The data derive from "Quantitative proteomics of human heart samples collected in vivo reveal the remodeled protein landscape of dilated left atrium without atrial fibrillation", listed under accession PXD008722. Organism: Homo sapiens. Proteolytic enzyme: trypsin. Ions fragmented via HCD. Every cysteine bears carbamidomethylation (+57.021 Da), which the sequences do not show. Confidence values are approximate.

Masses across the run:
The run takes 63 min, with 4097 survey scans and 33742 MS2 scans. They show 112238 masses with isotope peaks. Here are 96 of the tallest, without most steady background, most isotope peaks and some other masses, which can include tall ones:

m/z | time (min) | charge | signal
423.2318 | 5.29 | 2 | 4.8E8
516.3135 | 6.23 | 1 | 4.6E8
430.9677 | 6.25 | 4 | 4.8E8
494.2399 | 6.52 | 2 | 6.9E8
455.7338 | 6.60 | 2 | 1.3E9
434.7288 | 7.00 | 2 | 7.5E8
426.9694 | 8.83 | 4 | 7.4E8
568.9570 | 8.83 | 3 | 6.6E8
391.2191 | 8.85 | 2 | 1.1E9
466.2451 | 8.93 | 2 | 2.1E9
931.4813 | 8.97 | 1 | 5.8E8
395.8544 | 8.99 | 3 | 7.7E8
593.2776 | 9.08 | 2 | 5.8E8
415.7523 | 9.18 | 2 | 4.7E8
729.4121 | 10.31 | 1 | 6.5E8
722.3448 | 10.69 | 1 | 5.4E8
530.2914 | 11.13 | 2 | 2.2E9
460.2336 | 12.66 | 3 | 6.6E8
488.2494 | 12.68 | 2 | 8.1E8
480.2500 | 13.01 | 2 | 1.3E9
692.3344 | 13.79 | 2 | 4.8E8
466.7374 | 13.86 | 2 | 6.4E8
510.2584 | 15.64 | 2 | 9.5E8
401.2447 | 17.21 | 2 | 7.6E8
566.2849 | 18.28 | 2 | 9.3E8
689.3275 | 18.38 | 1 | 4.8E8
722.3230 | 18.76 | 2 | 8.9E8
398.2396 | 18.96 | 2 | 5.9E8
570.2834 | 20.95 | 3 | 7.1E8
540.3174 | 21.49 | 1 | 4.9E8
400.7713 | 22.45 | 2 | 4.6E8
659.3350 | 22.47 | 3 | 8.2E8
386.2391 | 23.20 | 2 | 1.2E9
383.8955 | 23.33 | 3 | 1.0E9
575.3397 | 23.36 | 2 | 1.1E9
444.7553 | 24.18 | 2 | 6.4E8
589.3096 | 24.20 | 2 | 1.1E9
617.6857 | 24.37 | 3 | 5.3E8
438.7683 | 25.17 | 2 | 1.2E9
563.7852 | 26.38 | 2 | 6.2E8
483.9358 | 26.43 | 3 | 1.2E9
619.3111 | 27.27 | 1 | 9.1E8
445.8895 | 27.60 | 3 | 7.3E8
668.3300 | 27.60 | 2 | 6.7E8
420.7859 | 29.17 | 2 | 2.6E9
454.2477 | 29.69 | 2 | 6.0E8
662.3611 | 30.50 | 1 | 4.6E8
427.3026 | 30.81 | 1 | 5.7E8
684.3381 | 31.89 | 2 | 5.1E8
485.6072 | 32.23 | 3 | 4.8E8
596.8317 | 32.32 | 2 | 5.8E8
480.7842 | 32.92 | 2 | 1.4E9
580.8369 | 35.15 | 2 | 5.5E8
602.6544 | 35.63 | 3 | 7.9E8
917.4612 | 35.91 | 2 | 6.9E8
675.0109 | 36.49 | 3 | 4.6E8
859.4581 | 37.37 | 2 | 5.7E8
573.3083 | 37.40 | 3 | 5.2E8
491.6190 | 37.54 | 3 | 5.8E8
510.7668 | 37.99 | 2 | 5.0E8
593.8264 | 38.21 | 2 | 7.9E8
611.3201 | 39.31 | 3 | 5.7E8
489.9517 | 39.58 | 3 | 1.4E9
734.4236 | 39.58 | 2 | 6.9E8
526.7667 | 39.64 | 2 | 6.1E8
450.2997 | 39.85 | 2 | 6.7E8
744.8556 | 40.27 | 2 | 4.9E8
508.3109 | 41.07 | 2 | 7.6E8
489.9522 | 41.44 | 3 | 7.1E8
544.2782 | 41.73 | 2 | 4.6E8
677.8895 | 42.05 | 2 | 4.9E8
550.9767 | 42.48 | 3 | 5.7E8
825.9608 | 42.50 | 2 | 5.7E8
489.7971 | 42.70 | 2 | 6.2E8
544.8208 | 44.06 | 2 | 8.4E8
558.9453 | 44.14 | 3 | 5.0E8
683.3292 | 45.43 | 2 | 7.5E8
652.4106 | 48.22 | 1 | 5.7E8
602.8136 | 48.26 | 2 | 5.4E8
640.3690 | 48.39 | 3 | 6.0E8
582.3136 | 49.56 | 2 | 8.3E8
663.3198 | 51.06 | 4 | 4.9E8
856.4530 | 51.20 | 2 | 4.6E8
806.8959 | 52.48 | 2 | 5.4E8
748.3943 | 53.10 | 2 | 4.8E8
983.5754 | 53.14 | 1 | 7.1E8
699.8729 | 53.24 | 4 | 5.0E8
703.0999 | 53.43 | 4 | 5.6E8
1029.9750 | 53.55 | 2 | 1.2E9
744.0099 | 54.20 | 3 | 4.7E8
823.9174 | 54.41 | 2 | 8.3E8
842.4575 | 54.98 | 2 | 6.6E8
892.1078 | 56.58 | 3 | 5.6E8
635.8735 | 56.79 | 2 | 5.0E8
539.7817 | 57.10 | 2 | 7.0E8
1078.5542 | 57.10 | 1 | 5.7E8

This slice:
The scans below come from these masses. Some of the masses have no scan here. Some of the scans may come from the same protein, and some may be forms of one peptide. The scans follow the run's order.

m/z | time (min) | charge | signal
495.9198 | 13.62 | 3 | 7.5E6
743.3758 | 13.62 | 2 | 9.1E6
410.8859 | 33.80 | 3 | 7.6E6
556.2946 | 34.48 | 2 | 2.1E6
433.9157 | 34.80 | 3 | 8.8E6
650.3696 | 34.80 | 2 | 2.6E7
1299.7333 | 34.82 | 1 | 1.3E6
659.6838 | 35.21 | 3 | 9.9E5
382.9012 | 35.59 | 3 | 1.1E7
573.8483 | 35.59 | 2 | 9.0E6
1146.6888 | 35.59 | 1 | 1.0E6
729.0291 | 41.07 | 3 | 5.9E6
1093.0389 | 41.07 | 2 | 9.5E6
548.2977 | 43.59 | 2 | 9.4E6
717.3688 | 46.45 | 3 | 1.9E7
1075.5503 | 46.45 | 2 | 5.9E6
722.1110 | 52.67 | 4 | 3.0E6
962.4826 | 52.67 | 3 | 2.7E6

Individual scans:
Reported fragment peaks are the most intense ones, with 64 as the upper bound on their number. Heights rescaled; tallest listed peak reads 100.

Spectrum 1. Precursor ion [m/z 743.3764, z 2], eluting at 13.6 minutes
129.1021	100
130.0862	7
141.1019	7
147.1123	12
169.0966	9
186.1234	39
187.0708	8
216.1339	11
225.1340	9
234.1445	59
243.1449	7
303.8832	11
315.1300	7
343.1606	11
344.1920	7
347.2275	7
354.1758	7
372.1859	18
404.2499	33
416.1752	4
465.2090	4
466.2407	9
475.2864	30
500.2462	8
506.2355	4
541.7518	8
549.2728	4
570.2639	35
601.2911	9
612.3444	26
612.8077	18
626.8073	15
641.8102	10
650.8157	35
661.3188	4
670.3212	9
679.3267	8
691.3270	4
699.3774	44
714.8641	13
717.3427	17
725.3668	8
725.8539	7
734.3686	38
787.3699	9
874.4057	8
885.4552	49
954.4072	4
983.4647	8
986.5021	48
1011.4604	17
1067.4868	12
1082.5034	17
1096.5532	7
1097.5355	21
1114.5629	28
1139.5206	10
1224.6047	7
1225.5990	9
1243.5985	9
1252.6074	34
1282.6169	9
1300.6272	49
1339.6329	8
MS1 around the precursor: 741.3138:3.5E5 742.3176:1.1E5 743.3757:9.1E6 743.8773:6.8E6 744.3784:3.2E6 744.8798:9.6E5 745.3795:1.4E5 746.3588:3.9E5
Assigned peaks: 147.1123 is y1 +K; 234.1445 is y2 +S; 347.2275 is y3 +I; 404.2499 is y4 +G; 475.2864 is y5 +A; 612.3444 is y6 +H; 699.3774 is y7 +S; 885.4552 is y8 +W; 986.5021 is y9 +T; 1114.5629 is y10 +Q; 1243.5985 is y11 +E; 1300.6272 is y12 +G; 650.8157 is y12++; 714.8641 is y13++ +K; 186.1234 is b2 +GK; 243.1449 is b3 +G; 372.1859 is b4 +E; 500.2462 is b5 +Q; 601.2911 is b6 +T; 787.3699 is b7 +W; 874.4057 is b8 +S; 1011.4604 is b9 +H; 506.2355 is b9++; 1082.5034 is b10 +A; 541.7518 is b10++; 1139.5206 is b11 +G; 570.2639 is b11++; 1252.6074 is b12 +I; 626.8073 is b12++; 1339.6329 is b13 +S; 670.3212 is b13++; 129.1021 is y1-H2O; 130.0862 is y1-NH3; 216.1339 is y2-H2O; 1096.5532 is y10-H2O; 1097.5355 is y10-NH3; 549.2728 is y10-NH3++; 1225.5990 is y11-H2O; 1282.6169 is y12-H2O; 641.8102 is y12-H2O++; 169.0966 is b2-NH3; 225.1340 is b3-H2O; 354.1758 is b4-H2O; 661.3188 is b13-H2O++; 344.1920 is a4; 983.4647 is a9; 1224.6047 is a12; 734.3686 is parent-H2O++; 187.0708 is int GE; 315.1300 is int GEQ; 416.1752 is int GEQT
Interpretation: GKGEQTWSHAGISK
How sure: very strong, 99%
Could also be: n/a
Protein: Titin (TTN, Q8WZ42)

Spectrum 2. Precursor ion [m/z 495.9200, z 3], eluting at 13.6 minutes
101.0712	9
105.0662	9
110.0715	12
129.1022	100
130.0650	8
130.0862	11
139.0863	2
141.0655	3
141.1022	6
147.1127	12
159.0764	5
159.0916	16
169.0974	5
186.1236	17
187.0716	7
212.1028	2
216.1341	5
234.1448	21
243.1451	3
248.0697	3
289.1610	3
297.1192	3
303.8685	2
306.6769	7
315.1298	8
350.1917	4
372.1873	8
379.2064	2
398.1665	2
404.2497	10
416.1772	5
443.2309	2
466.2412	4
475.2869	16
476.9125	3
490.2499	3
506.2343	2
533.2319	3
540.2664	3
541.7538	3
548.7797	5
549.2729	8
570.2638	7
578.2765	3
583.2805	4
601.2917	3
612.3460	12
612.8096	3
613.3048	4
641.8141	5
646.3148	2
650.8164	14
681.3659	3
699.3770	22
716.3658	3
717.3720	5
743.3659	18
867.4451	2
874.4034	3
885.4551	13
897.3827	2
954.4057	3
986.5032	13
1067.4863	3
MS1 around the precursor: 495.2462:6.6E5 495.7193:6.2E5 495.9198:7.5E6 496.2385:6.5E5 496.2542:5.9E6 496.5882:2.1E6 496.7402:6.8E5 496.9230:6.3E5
Same neutral mass as scan 1, at another charge and at about the same time. Shared peaks include scan 1's y2, y4, y5, y6, y7, y8, y9 and y12++.
Assigned peaks: 147.1127 is y1 +K; 234.1448 is y2 +S; 404.2497 is y4 +GI; 475.2869 is y5 +A; 612.3460 is y6 +H; 306.6769 is y6++; 699.3770 is y7 +S; 350.1917 is y7++; 885.4551 is y8 +W; 443.2309 is y8++; 986.5032 is y9 +T; 650.8164 is y12++ +GEQ; 476.9125 is y13+++ +K; 186.1236 is b2 +GK; 243.1451 is b3 +G; 372.1873 is b4 +E; 601.2917 is b6 +QT; 874.4034 is b8 +WS; 506.2343 is b9++ +H; 541.7538 is b10++ +A; 570.2638 is b11++ +G; 129.1022 is y1-H2O; 130.0862 is y1-NH3; 216.1341 is y2-H2O; 681.3659 is y7-H2O; 867.4451 is y8-H2O; 548.7797 is y10-H2O++; 549.2729 is y10-NH3++; 613.3048 is y11-H2O++; 641.8141 is y12-H2O++; 169.0974 is b2-NH3; 583.2805 is b6-H2O; 159.0764 is int GE-CO; 187.0716 is int GE; 297.1192 is int GEQ-H2O; 315.1298 is int GEQ; 379.2064 is int HAGI; 416.1772 is int GEQT; 101.0712 is Imm-Q; 110.0715 is Imm-H; 159.0916 is Imm-W
Interpretation: GKGEQTWSHAGISK
How sure: very strong, 99%
Could also be: n/a
Protein: Titin (TTN, Q8WZ42)

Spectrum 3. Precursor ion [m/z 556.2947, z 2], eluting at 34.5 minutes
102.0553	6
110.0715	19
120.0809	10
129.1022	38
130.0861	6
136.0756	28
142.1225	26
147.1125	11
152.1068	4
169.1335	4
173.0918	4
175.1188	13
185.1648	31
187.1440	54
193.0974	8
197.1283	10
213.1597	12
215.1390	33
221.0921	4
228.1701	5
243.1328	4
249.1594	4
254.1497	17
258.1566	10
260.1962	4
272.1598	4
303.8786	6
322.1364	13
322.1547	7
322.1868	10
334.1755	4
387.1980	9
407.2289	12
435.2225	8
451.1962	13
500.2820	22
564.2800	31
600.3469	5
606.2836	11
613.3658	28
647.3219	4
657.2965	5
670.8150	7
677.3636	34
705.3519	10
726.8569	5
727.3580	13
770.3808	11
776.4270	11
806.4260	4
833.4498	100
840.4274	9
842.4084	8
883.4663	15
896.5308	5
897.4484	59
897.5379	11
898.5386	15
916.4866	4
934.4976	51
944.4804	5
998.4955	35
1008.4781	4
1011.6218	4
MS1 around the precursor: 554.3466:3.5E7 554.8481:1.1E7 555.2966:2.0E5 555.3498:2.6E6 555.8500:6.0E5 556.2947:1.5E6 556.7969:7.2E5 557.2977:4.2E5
Assigned peaks: 175.1188 is y1 +R; 322.1547 is y2 +M[Oxidation]; 451.1962 is y3 +E; 564.2800 is y4 +L; 677.3636 is y5 +L; 840.4274 is y6 +Y; 897.4484 is y7 +G; 998.4955 is y8 +T; 215.1390 is b2 +IT; 272.1598 is b3 +G; 435.2225 is b4 +Y; 258.1566 is y2-CH4SO; 387.1980 is y3-CH4SO; 500.2820 is y4-CH4SO; 613.3658 is y5-CH4SO; 776.4270 is y6-CH4SO; 833.4498 is y7-CH4SO; 934.4976 is y8-CH4SO; 197.1283 is b2-H2O; 254.1497 is b3-H2O; 187.1440 is a2; 407.2289 is a4; 322.1364 is int TGY; 334.1755 is int GYL; 102.0553 is Imm-E; 136.0756 is Imm-Y
Interpretation: ITGYLLEM[Oxidation]R
How sure: very strong, 99%
Could also be: n/a
Protein: Titin (TTN, Q8WZ42)

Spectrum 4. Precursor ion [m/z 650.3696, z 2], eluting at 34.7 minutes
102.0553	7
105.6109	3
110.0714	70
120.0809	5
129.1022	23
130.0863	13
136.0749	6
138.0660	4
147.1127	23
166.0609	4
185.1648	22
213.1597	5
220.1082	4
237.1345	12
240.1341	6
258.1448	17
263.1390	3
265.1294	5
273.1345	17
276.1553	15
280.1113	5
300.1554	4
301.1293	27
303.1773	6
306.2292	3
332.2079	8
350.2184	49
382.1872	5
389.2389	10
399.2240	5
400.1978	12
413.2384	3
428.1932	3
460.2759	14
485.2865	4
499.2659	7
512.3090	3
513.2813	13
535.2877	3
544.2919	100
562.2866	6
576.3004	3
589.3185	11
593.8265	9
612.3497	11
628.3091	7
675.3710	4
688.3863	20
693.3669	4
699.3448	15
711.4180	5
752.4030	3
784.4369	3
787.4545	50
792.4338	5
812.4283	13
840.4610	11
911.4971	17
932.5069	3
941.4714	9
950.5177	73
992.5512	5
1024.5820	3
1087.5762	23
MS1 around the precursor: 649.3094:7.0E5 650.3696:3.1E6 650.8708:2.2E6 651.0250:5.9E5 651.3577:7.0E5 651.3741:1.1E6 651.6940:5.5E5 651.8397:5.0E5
Assigned peaks: 147.1127 is y1 +K; 276.1553 is y2 +E; 389.2389 is y3 +L; 460.2759 is y4 +A; 589.3185 is y5 +E; 688.3863 is y6 +V; 787.4545 is y7 +V; 950.5177 is y8 +Y; 1087.5762 is y9 +H; 544.2919 is y9++; 593.8265 is y10++ +V; 213.1597 is b2 +IV; 350.2184 is b3 +H; 513.2813 is b4 +Y; 612.3497 is b5 +V; 711.4180 is b6 +V; 840.4610 is b7 +E; 911.4971 is b8 +A; 1024.5820 is b9 +L; 129.1022 is y1-H2O; 130.0863 is y1-NH3; 258.1448 is y2-H2O; 932.5069 is y8-H2O; 535.2877 is y9-H2O++; 332.2079 is b3-H2O; 185.1648 is a2; 485.2865 is a4; 237.1345 is int VH; 263.1390 is int YV; 273.1345 is int HY-CO; 300.1554 is int VEA; 301.1293 is int HY; 399.2240 is int VVEA; 400.1978 is int VHY; 413.2384 is int VEAL; 499.2659 is int VHYV; 102.0553 is Imm-E; 110.0714 is Imm-H; 136.0749 is Imm-Y
Interpretation: IVHYVVEALEK
How sure: very strong, 99%
Could also be: n/a
Protein: Titin (TTN, Q8WZ42)

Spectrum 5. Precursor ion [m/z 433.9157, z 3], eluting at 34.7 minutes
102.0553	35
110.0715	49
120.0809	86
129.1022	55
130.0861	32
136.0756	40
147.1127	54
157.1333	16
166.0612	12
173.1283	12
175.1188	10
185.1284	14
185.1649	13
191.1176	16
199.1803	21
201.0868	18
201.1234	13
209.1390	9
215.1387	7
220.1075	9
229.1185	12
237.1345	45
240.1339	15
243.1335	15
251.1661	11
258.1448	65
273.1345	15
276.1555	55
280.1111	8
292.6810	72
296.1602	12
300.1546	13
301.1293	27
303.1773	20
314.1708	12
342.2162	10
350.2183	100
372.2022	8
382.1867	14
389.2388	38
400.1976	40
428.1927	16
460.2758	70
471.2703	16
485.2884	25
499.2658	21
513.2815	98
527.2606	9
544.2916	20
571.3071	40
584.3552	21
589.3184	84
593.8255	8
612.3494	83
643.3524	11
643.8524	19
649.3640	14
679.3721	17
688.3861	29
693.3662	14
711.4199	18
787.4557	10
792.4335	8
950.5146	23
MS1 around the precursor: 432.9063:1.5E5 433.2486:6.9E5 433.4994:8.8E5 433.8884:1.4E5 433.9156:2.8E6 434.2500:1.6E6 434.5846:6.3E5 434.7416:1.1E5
The same neutral mass as scan 4, at another charge and at about the same time. Recurring here: that scan's y3, y4, y5, y6, y7, y8, y9++ and y10++.
Assigned peaks: 147.1127 is y1 +K; 276.1555 is y2 +E; 389.2388 is y3 +L; 460.2758 is y4 +A; 589.3184 is y5 +E; 688.3861 is y6 +V; 787.4557 is y7 +V; 950.5146 is y8 +Y; 544.2916 is y9++ +H; 593.8255 is y10++ +V; 350.2183 is b3 +IVH; 513.2815 is b4 +Y; 612.3494 is b5 +V; 711.4199 is b6 +V; 129.1022 is y1-H2O; 130.0861 is y1-NH3; 258.1448 is y2-H2O; 571.3071 is y5-H2O; 185.1649 is a2; 485.2884 is a4; 584.3552 is a5; 157.1333 is int AL-CO; 185.1284 is int AL; 201.0868 is int EA; 201.1234 is int VE-CO; 209.1390 is int VH-CO; 215.1387 is int LE-CO; 229.1185 is int VE; 237.1345 is int VH; 243.1335 is int LE; 273.1345 is int HY-CO; 296.1602 is int EAL-H2O; 300.1546 is int VEA; 301.1293 is int HY; 314.1708 is int EAL; 400.1976 is int VHY; 499.2658 is int VHYV; 102.0553 is Imm-E; 110.0715 is Imm-H; 136.0756 is Imm-Y
Interpretation: IVHYVVEALEK
How sure: very strong, 99%
Could also be: n/a
Protein: Titin (TTN, Q8WZ42)

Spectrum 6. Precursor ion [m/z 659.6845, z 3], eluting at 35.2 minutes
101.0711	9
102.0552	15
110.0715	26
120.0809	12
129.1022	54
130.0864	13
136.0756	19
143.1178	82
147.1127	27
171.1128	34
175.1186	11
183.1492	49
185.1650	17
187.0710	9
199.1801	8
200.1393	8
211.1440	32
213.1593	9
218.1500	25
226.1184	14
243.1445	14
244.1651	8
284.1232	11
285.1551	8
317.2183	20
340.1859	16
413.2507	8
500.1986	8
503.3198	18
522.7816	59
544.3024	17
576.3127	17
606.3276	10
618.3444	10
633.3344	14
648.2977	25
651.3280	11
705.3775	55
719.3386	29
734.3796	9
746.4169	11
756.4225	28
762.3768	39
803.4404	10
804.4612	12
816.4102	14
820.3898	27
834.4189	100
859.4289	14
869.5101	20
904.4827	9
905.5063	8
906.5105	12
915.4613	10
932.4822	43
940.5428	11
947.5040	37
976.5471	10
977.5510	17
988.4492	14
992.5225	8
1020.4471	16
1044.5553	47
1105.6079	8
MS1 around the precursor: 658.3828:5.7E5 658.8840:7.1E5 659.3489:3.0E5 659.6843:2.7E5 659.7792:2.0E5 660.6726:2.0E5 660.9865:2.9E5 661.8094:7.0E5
Assigned peaks: 147.1127 is y1 +K; 218.1500 is y2 +A; 317.2183 is y3 +V; 503.3198 is y5 +SV; 618.3444 is y6 +D; 705.3775 is y7 +S; 834.4189 is y8 +E; 947.5040 is y9 +L; 1044.5553 is y10 +P; 522.7816 is y10++; 171.1128 is b2 +AV; 285.1551 is b3 +N; 413.2507 is b4 +K; 576.3127 is b5 +Y; 633.3344 is b6 +G; 746.4169 is b7 +I; 803.4404 is b8 +G; 932.4822 is b9 +E; 915.4613 is b18++; 129.1022 is y1-H2O; 130.0864 is y1-NH3; 200.1393 is y2-H2O; 816.4102 is y8-H2O; 143.1178 is a2; 904.4827 is a9; 183.1492 is int PL-CO; 187.0710 is int GE; 211.1440 is int PL; 243.1445 is int NK; 284.1232 is int GEP; 340.1859 is int EPL; 102.0552 is Imm-E; 136.0756 is Imm-Y
Interpretation: AVNKYGIGEPLESDSVVAK at M+1
How sure: very strong, 99%
Could also be: n/a
Protein: Titin (TTN, Q8WZ42)

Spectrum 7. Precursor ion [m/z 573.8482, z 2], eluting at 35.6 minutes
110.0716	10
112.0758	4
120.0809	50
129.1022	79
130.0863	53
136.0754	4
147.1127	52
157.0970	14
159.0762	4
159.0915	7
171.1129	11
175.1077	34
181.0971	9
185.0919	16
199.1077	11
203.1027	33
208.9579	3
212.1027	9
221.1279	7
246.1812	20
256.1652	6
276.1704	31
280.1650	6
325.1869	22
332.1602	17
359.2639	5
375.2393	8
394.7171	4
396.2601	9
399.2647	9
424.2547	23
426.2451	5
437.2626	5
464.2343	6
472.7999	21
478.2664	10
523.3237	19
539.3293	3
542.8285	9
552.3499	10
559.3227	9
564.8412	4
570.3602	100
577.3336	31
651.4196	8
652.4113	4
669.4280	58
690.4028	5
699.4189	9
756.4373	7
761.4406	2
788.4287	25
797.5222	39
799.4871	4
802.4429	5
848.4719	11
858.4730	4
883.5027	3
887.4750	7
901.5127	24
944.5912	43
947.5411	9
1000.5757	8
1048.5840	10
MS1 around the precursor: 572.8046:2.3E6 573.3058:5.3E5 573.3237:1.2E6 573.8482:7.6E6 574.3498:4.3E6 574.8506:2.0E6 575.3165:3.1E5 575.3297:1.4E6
Assigned peaks: 147.1127 is y1 +K; 246.1812 is y2 +V; 359.2639 is y3 +L; 570.3602 is y5 +PN; 669.4280 is y6 +V; 797.5222 is y7 +K; 399.2647 is y7++; 944.5912 is y8 +F; 472.7999 is y8++; 523.3237 is y9++ +T; 203.1027 is b2 +TT; 478.2664 is b4 +FK; 577.3336 is b5 +V; 788.4287 is b7 +PN; 394.7171 is b7++; 901.5127 is b8 +L; 1000.5757 is b9 +V; 129.1022 is y1-H2O; 130.0863 is y1-NH3; 185.0919 is b2-H2O; 332.1602 is b3-H2O; 559.3227 is b5-H2O; 280.1650 is b5-H2O++; 883.5027 is b8-H2O; 175.1077 is a2; 564.8412 is parent-H2O++; 212.1027 is int PN; 276.1704 is int FK; 325.1869 is int PNL; 375.2393 is int FKV; 424.2547 is int VPNL; 120.0809 is Imm-F
Interpretation: TTFKVPNLVK
How sure: very strong, 99%
Could also be: n/a
Protein: Titin (TTN, Q8WZ42)

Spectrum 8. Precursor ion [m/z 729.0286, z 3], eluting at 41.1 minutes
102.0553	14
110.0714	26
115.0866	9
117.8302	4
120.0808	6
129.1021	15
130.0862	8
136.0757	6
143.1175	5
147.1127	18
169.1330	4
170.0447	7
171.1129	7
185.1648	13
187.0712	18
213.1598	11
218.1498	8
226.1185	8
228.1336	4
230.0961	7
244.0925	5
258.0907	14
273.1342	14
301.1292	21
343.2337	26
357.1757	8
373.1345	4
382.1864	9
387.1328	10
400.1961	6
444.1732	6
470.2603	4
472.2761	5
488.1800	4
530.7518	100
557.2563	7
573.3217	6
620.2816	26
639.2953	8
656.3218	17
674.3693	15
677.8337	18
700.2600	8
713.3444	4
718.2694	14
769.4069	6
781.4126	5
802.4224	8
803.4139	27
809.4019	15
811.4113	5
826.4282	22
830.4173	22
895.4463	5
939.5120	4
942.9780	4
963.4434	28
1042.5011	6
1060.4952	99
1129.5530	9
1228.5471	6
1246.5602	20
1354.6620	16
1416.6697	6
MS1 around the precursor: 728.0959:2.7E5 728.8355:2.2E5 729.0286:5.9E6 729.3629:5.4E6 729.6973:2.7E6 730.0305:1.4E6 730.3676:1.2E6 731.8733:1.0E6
Assigned peaks: 147.1127 is y1 +K; 343.2337 is y3 +PV; 472.2761 is y4 +E; 573.3217 is y5 +T; 674.3693 is y6 +T; 803.4139 is y7 +E; 963.4434 is y8 +C; 1060.4952 is y9 +P; 530.7518 is y9++; 1246.5602 is y11 +GE; 1416.6697 is y13 +GI; 213.1598 is b2 +VL; 656.3218 is b6; 769.4069 is b7 +I; 826.4282 is b8 +G; 939.5120 is b9 +I; 129.1021 is y1-H2O; 130.0862 is y1-NH3; 1228.5471 is y11-H2O; 639.2953 is b6-NH3; 809.4019 is b8-NH3; 185.1648 is a2; 143.1175 is int IG-CO; 171.1129 is int IG; 187.0712 is int GE; 228.1336 is int GIG; 230.0961 is int PC-CO; 244.0925 is int EN; 258.0907 is int PC; 357.1757 is int NEI; 373.1345 is int ENE; 387.1328 is int EPC; 444.1732 is int AENE; 488.1800 is int PCET; 718.2694 is int PCETTE; 102.0553 is Imm-E
Interpretation: VLAENEIGIGEPCETTEPVK
How sure: very strong, 99%
Could also be: n/a
Protein: Titin (TTN, Q8WZ42)

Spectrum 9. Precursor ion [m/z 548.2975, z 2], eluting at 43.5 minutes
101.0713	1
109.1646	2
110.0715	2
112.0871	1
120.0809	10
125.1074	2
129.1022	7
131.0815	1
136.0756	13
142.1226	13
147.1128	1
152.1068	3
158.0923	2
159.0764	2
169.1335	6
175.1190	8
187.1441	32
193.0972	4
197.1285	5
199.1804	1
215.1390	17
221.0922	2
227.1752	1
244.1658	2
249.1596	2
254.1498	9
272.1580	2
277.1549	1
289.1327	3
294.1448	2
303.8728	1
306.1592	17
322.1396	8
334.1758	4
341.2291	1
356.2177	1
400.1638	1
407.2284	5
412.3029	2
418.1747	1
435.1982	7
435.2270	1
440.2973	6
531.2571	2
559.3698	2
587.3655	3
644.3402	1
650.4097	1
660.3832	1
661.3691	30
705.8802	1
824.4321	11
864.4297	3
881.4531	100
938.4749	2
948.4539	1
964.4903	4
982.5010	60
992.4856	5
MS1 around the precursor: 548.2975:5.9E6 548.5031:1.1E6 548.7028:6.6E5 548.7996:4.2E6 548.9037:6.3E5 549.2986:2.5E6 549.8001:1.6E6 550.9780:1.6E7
Relative to scan 3, this peptide measures about 15.99 Da lighter. Recurring here: that scan's b2, b3, b4 and y1. Moved by the same mass: that scan's y2 to 306.1592, y3 to 435.1982, y5 to 661.3691, y6 to 824.4321, y7 to 881.4531.
Assigned peaks: 175.1190 is y1 +R; 306.1592 is y2 +M; 435.1982 is y3 +E; 661.3691 is y5 +LL; 824.4321 is y6 +Y; 881.4531 is y7 +G; 982.5010 is y8 +T; 215.1390 is b2 +IT; 272.1580 is b3 +G; 435.2270 is b4 +Y; 158.0923 is y1-NH3; 289.1327 is y2-NH3; 418.1747 is y3-NH3; 531.2571 is y4-NH3; 644.3402 is y5-NH3; 864.4297 is y7-NH3; 964.4903 is y8-H2O; 197.1285 is b2-H2O; 254.1498 is b3-H2O; 187.1441 is a2; 244.1658 is a3; 407.2284 is a4; 131.0815 is int TG-CO; 159.0764 is int TG; 193.0972 is int GY-CO; 199.1804 is int LL-CO; 221.0922 is int GY; 227.1752 is int LL; 249.1596 is int YL-CO; 277.1549 is int YL; 322.1396 is int TGY; 334.1758 is int GYL; 356.2177 is int LLE; 112.0871 is Imm-R-NH3; 136.0756 is Imm-Y
Interpretation: ITGYLLEMR
How sure: very strong, 99%
Could also be: n/a
Protein: Titin (TTN, Q8WZ42)

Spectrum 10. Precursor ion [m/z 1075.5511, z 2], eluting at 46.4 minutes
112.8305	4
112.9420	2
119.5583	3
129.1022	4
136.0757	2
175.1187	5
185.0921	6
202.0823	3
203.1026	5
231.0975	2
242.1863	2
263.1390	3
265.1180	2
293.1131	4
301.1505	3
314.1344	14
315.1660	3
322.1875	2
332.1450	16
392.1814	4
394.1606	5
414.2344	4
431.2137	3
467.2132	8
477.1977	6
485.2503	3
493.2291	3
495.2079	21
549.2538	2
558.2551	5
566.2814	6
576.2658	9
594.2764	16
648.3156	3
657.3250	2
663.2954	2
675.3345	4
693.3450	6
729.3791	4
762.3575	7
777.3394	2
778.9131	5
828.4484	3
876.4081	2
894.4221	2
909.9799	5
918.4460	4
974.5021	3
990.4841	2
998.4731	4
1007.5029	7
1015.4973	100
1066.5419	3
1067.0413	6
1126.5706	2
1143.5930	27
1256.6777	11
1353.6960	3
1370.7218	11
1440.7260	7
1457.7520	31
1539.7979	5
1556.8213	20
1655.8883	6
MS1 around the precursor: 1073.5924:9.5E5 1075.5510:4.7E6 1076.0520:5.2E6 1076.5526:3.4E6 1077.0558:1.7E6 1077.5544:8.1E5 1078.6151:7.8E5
Assigned peaks: 175.1187 is y1 +R; 322.1875 is y2 +F; 485.2503 is y3 +Y; 648.3156 is y4 +Y; 762.3575 is y5 +N; 918.4460 is y7 +GV; 1015.4973 is y8 +P; 1143.5930 is y9 +K; 1256.6777 is y10 +L; 1370.7218 is y11 +N; 1457.7520 is y12 +S; 729.3791 is y12++; 1556.8213 is y13 +V; 778.9131 is y13++; 1655.8883 is y14 +V; 828.4484 is y14++; 909.9799 is y15++ +Y; 974.5021 is y16++ +E; 203.1026 is b2 +TT; 332.1450 is b3 +E; 495.2079 is b4 +Y; 594.2764 is b5 +V; 693.3450 is b6 +V; 894.4221 is b8 +SN; 1007.5029 is b9 +L; 998.4731 is y8-NH3; 1126.5706 is y9-NH3; 1353.6960 is y11-NH3; 1440.7260 is y12-NH3; 1539.7979 is y13-NH3; 185.0921 is b2-H2O; 314.1344 is b3-H2O; 477.1977 is b4-H2O; 576.2658 is b5-H2O; 675.3345 is b6-H2O; 876.4081 is b8-H2O; 990.4841 is b9-NH3; 467.2132 is a4; 566.2814 is a5; 1066.5419 is parent-H2O++; 1067.0413 is parent-NH3++; 202.0823 is int SN; 231.0975 is int TE; 242.1863 is int LK; 263.1390 is int YV; 265.1180 is int EY-CO; 293.1131 is int EY; 301.1505 is int VSN; 315.1660 is int SNL; 392.1814 is int EYV; 394.1606 is int TEY; 414.2344 is int VSNL; 493.2291 is int TEYV; 136.0757 is Imm-Y
Interpretation: TTEYVVSNLKPGVNYYFR
How sure: very strong, 99%
Could also be: n/a
Protein: Titin (TTN, Q8WZ42)

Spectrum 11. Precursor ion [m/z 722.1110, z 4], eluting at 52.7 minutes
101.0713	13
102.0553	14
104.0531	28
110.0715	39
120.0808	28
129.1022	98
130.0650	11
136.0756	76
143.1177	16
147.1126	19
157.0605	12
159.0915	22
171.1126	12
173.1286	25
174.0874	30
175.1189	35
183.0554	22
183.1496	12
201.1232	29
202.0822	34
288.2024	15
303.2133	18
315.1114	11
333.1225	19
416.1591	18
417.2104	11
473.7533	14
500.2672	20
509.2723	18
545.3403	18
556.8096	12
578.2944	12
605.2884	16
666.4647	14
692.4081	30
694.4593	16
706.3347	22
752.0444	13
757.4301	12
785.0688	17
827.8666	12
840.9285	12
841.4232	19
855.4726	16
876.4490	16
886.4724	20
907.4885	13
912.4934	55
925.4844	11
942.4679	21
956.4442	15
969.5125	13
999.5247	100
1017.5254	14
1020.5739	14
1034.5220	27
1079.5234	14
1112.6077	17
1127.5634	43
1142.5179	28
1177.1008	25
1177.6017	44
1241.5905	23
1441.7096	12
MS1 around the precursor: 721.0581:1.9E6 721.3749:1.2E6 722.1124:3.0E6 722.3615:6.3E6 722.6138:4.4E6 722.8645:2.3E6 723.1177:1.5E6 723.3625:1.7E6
Assigned peaks: 175.1189 is y1 +R; 303.2133 is y2 +K; 545.3403 is y4 +LE; 692.4081 is y5 +F; 855.4726 is y6 +Y; 912.4934 is y7 +G; 999.5247 is y8 +S; 500.2672 is y8++; 1112.6077 is y9 +I; 556.8096 is y9++; 1034.5220 is y19++; 1127.5634 is y20++ +W; 752.0444 is y20+++; 1177.1008 is y21++ +V; 785.0688 is y21+++; 202.0822 is b2 +NS; 333.1225 is b3 +M; 315.1114 is b3-H2O; 416.1591 is b4-H2O; 174.0874 is a2; 173.1286 is int TV-CO; 201.1232 is int TV; 102.0553 is Imm-E; 104.0531 is Imm-M; 120.0808 is Imm-F; 136.0756 is Imm-Y; 159.0915 is Imm-W; 1177.6017 is y21++ 13C
Interpretation: NSMTVVWSRPIADGGSDISGYFLEKR
How sure: very strong, 99%
Could also be: n/a
Protein: Titin (TTN, Q8WZ42)

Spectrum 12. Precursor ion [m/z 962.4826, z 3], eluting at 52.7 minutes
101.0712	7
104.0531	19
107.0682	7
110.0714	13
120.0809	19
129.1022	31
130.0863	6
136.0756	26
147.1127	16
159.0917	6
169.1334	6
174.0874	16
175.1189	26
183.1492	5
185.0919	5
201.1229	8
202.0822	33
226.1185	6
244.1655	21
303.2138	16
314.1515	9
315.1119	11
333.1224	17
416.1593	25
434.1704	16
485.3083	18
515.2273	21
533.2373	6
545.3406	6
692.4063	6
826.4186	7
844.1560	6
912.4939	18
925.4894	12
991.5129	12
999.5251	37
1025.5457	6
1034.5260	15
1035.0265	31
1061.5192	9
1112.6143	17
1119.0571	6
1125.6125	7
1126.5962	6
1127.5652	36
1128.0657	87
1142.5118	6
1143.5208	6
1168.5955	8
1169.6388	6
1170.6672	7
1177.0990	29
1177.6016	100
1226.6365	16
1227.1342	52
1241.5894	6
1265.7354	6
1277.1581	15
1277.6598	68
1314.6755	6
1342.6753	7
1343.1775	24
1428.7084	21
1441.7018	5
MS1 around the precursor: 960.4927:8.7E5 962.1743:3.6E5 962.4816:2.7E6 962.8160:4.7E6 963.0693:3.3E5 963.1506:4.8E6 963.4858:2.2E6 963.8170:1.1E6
The same neutral mass as scan 11, at another charge and at about the same time. Recurring here: that scan's y4, y5, y7, y8, y9, y19++, y20++ and y21++.
Assigned peaks: 175.1189 is y1 +R; 303.2138 is y2 +K; 545.3406 is y4 +LE; 692.4063 is y5 +F; 912.4939 is y7 +GY; 999.5251 is y8 +S; 1112.6143 is y9 +I; 1314.6755 is y11 +SD; 1428.7084 is y13 +GG; 1034.5260 is y19++; 1127.5652 is y20++ +W; 1177.0990 is y21++ +V; 1226.6365 is y22++ +V; 1277.1581 is y23++ +T; 202.0822 is b2 +NS; 333.1224 is b3 +M; 434.1704 is b4 +T; 533.2373 is b5 +V; 1061.5192 is b9; 1119.0571 is y20-NH3++; 1168.5955 is y21-NH3++; 315.1119 is b3-H2O; 416.1593 is b4-H2O; 515.2273 is b5-H2O; 174.0874 is a2; 201.1229 is int TV; 104.0531 is Imm-M; 120.0809 is Imm-F; 136.0756 is Imm-Y; 159.0917 is Imm-W; 1035.0265 is y19++ 13C; 1128.0657 is y20++ 13C
Interpretation: NSMTVVWSRPIADGGSDISGYFLEKR
How sure: very strong, 99%
Could also be: n/a
Protein: Titin (TTN, Q8WZ42)

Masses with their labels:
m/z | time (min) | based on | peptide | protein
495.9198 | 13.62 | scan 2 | GKGEQTWSHAGISK | TTN
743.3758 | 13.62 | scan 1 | GKGEQTWSHAGISK | TTN
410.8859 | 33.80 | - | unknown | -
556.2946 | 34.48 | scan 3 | ITGYLLEM[Oxidation]R | TTN
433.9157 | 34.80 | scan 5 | IVHYVVEALEK | TTN
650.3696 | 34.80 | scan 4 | IVHYVVEALEK | TTN
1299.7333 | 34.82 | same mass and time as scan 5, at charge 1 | IVHYVVEALEK | TTN
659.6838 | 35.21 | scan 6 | AVNKYGIGEPLESDSVVAK at M+1 | TTN
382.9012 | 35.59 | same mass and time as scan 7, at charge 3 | TTFKVPNLVK | TTN
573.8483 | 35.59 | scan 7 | TTFKVPNLVK | TTN
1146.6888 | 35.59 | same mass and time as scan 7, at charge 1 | TTFKVPNLVK | TTN
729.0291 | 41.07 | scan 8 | VLAENEIGIGEPCETTEPVK | TTN
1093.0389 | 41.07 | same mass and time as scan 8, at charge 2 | VLAENEIGIGEPCETTEPVK | TTN
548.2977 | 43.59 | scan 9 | ITGYLLEMR | TTN
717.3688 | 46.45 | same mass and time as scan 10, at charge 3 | TTEYVVSNLKPGVNYYFR | TTN
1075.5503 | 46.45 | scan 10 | TTEYVVSNLKPGVNYYFR | TTN
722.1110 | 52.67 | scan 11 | NSMTVVWSRPIADGGSDISGYFLEKR | TTN
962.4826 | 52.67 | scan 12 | NSMTVVWSRPIADGGSDISGYFLEKR | TTN

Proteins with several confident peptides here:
- Scans 1, 2, 3, 4, 5, 6, 7, 8, 9, 10, 11 and 12: 8 peptides of Titin (TTN, Q8WZ42). These scans cover residues 27333-27343, 27969-27987, 28007-28032, 28151-28168, 28366-28385, 28430-28443, 28641-28650 and 29504-29512 of its 34350 residues.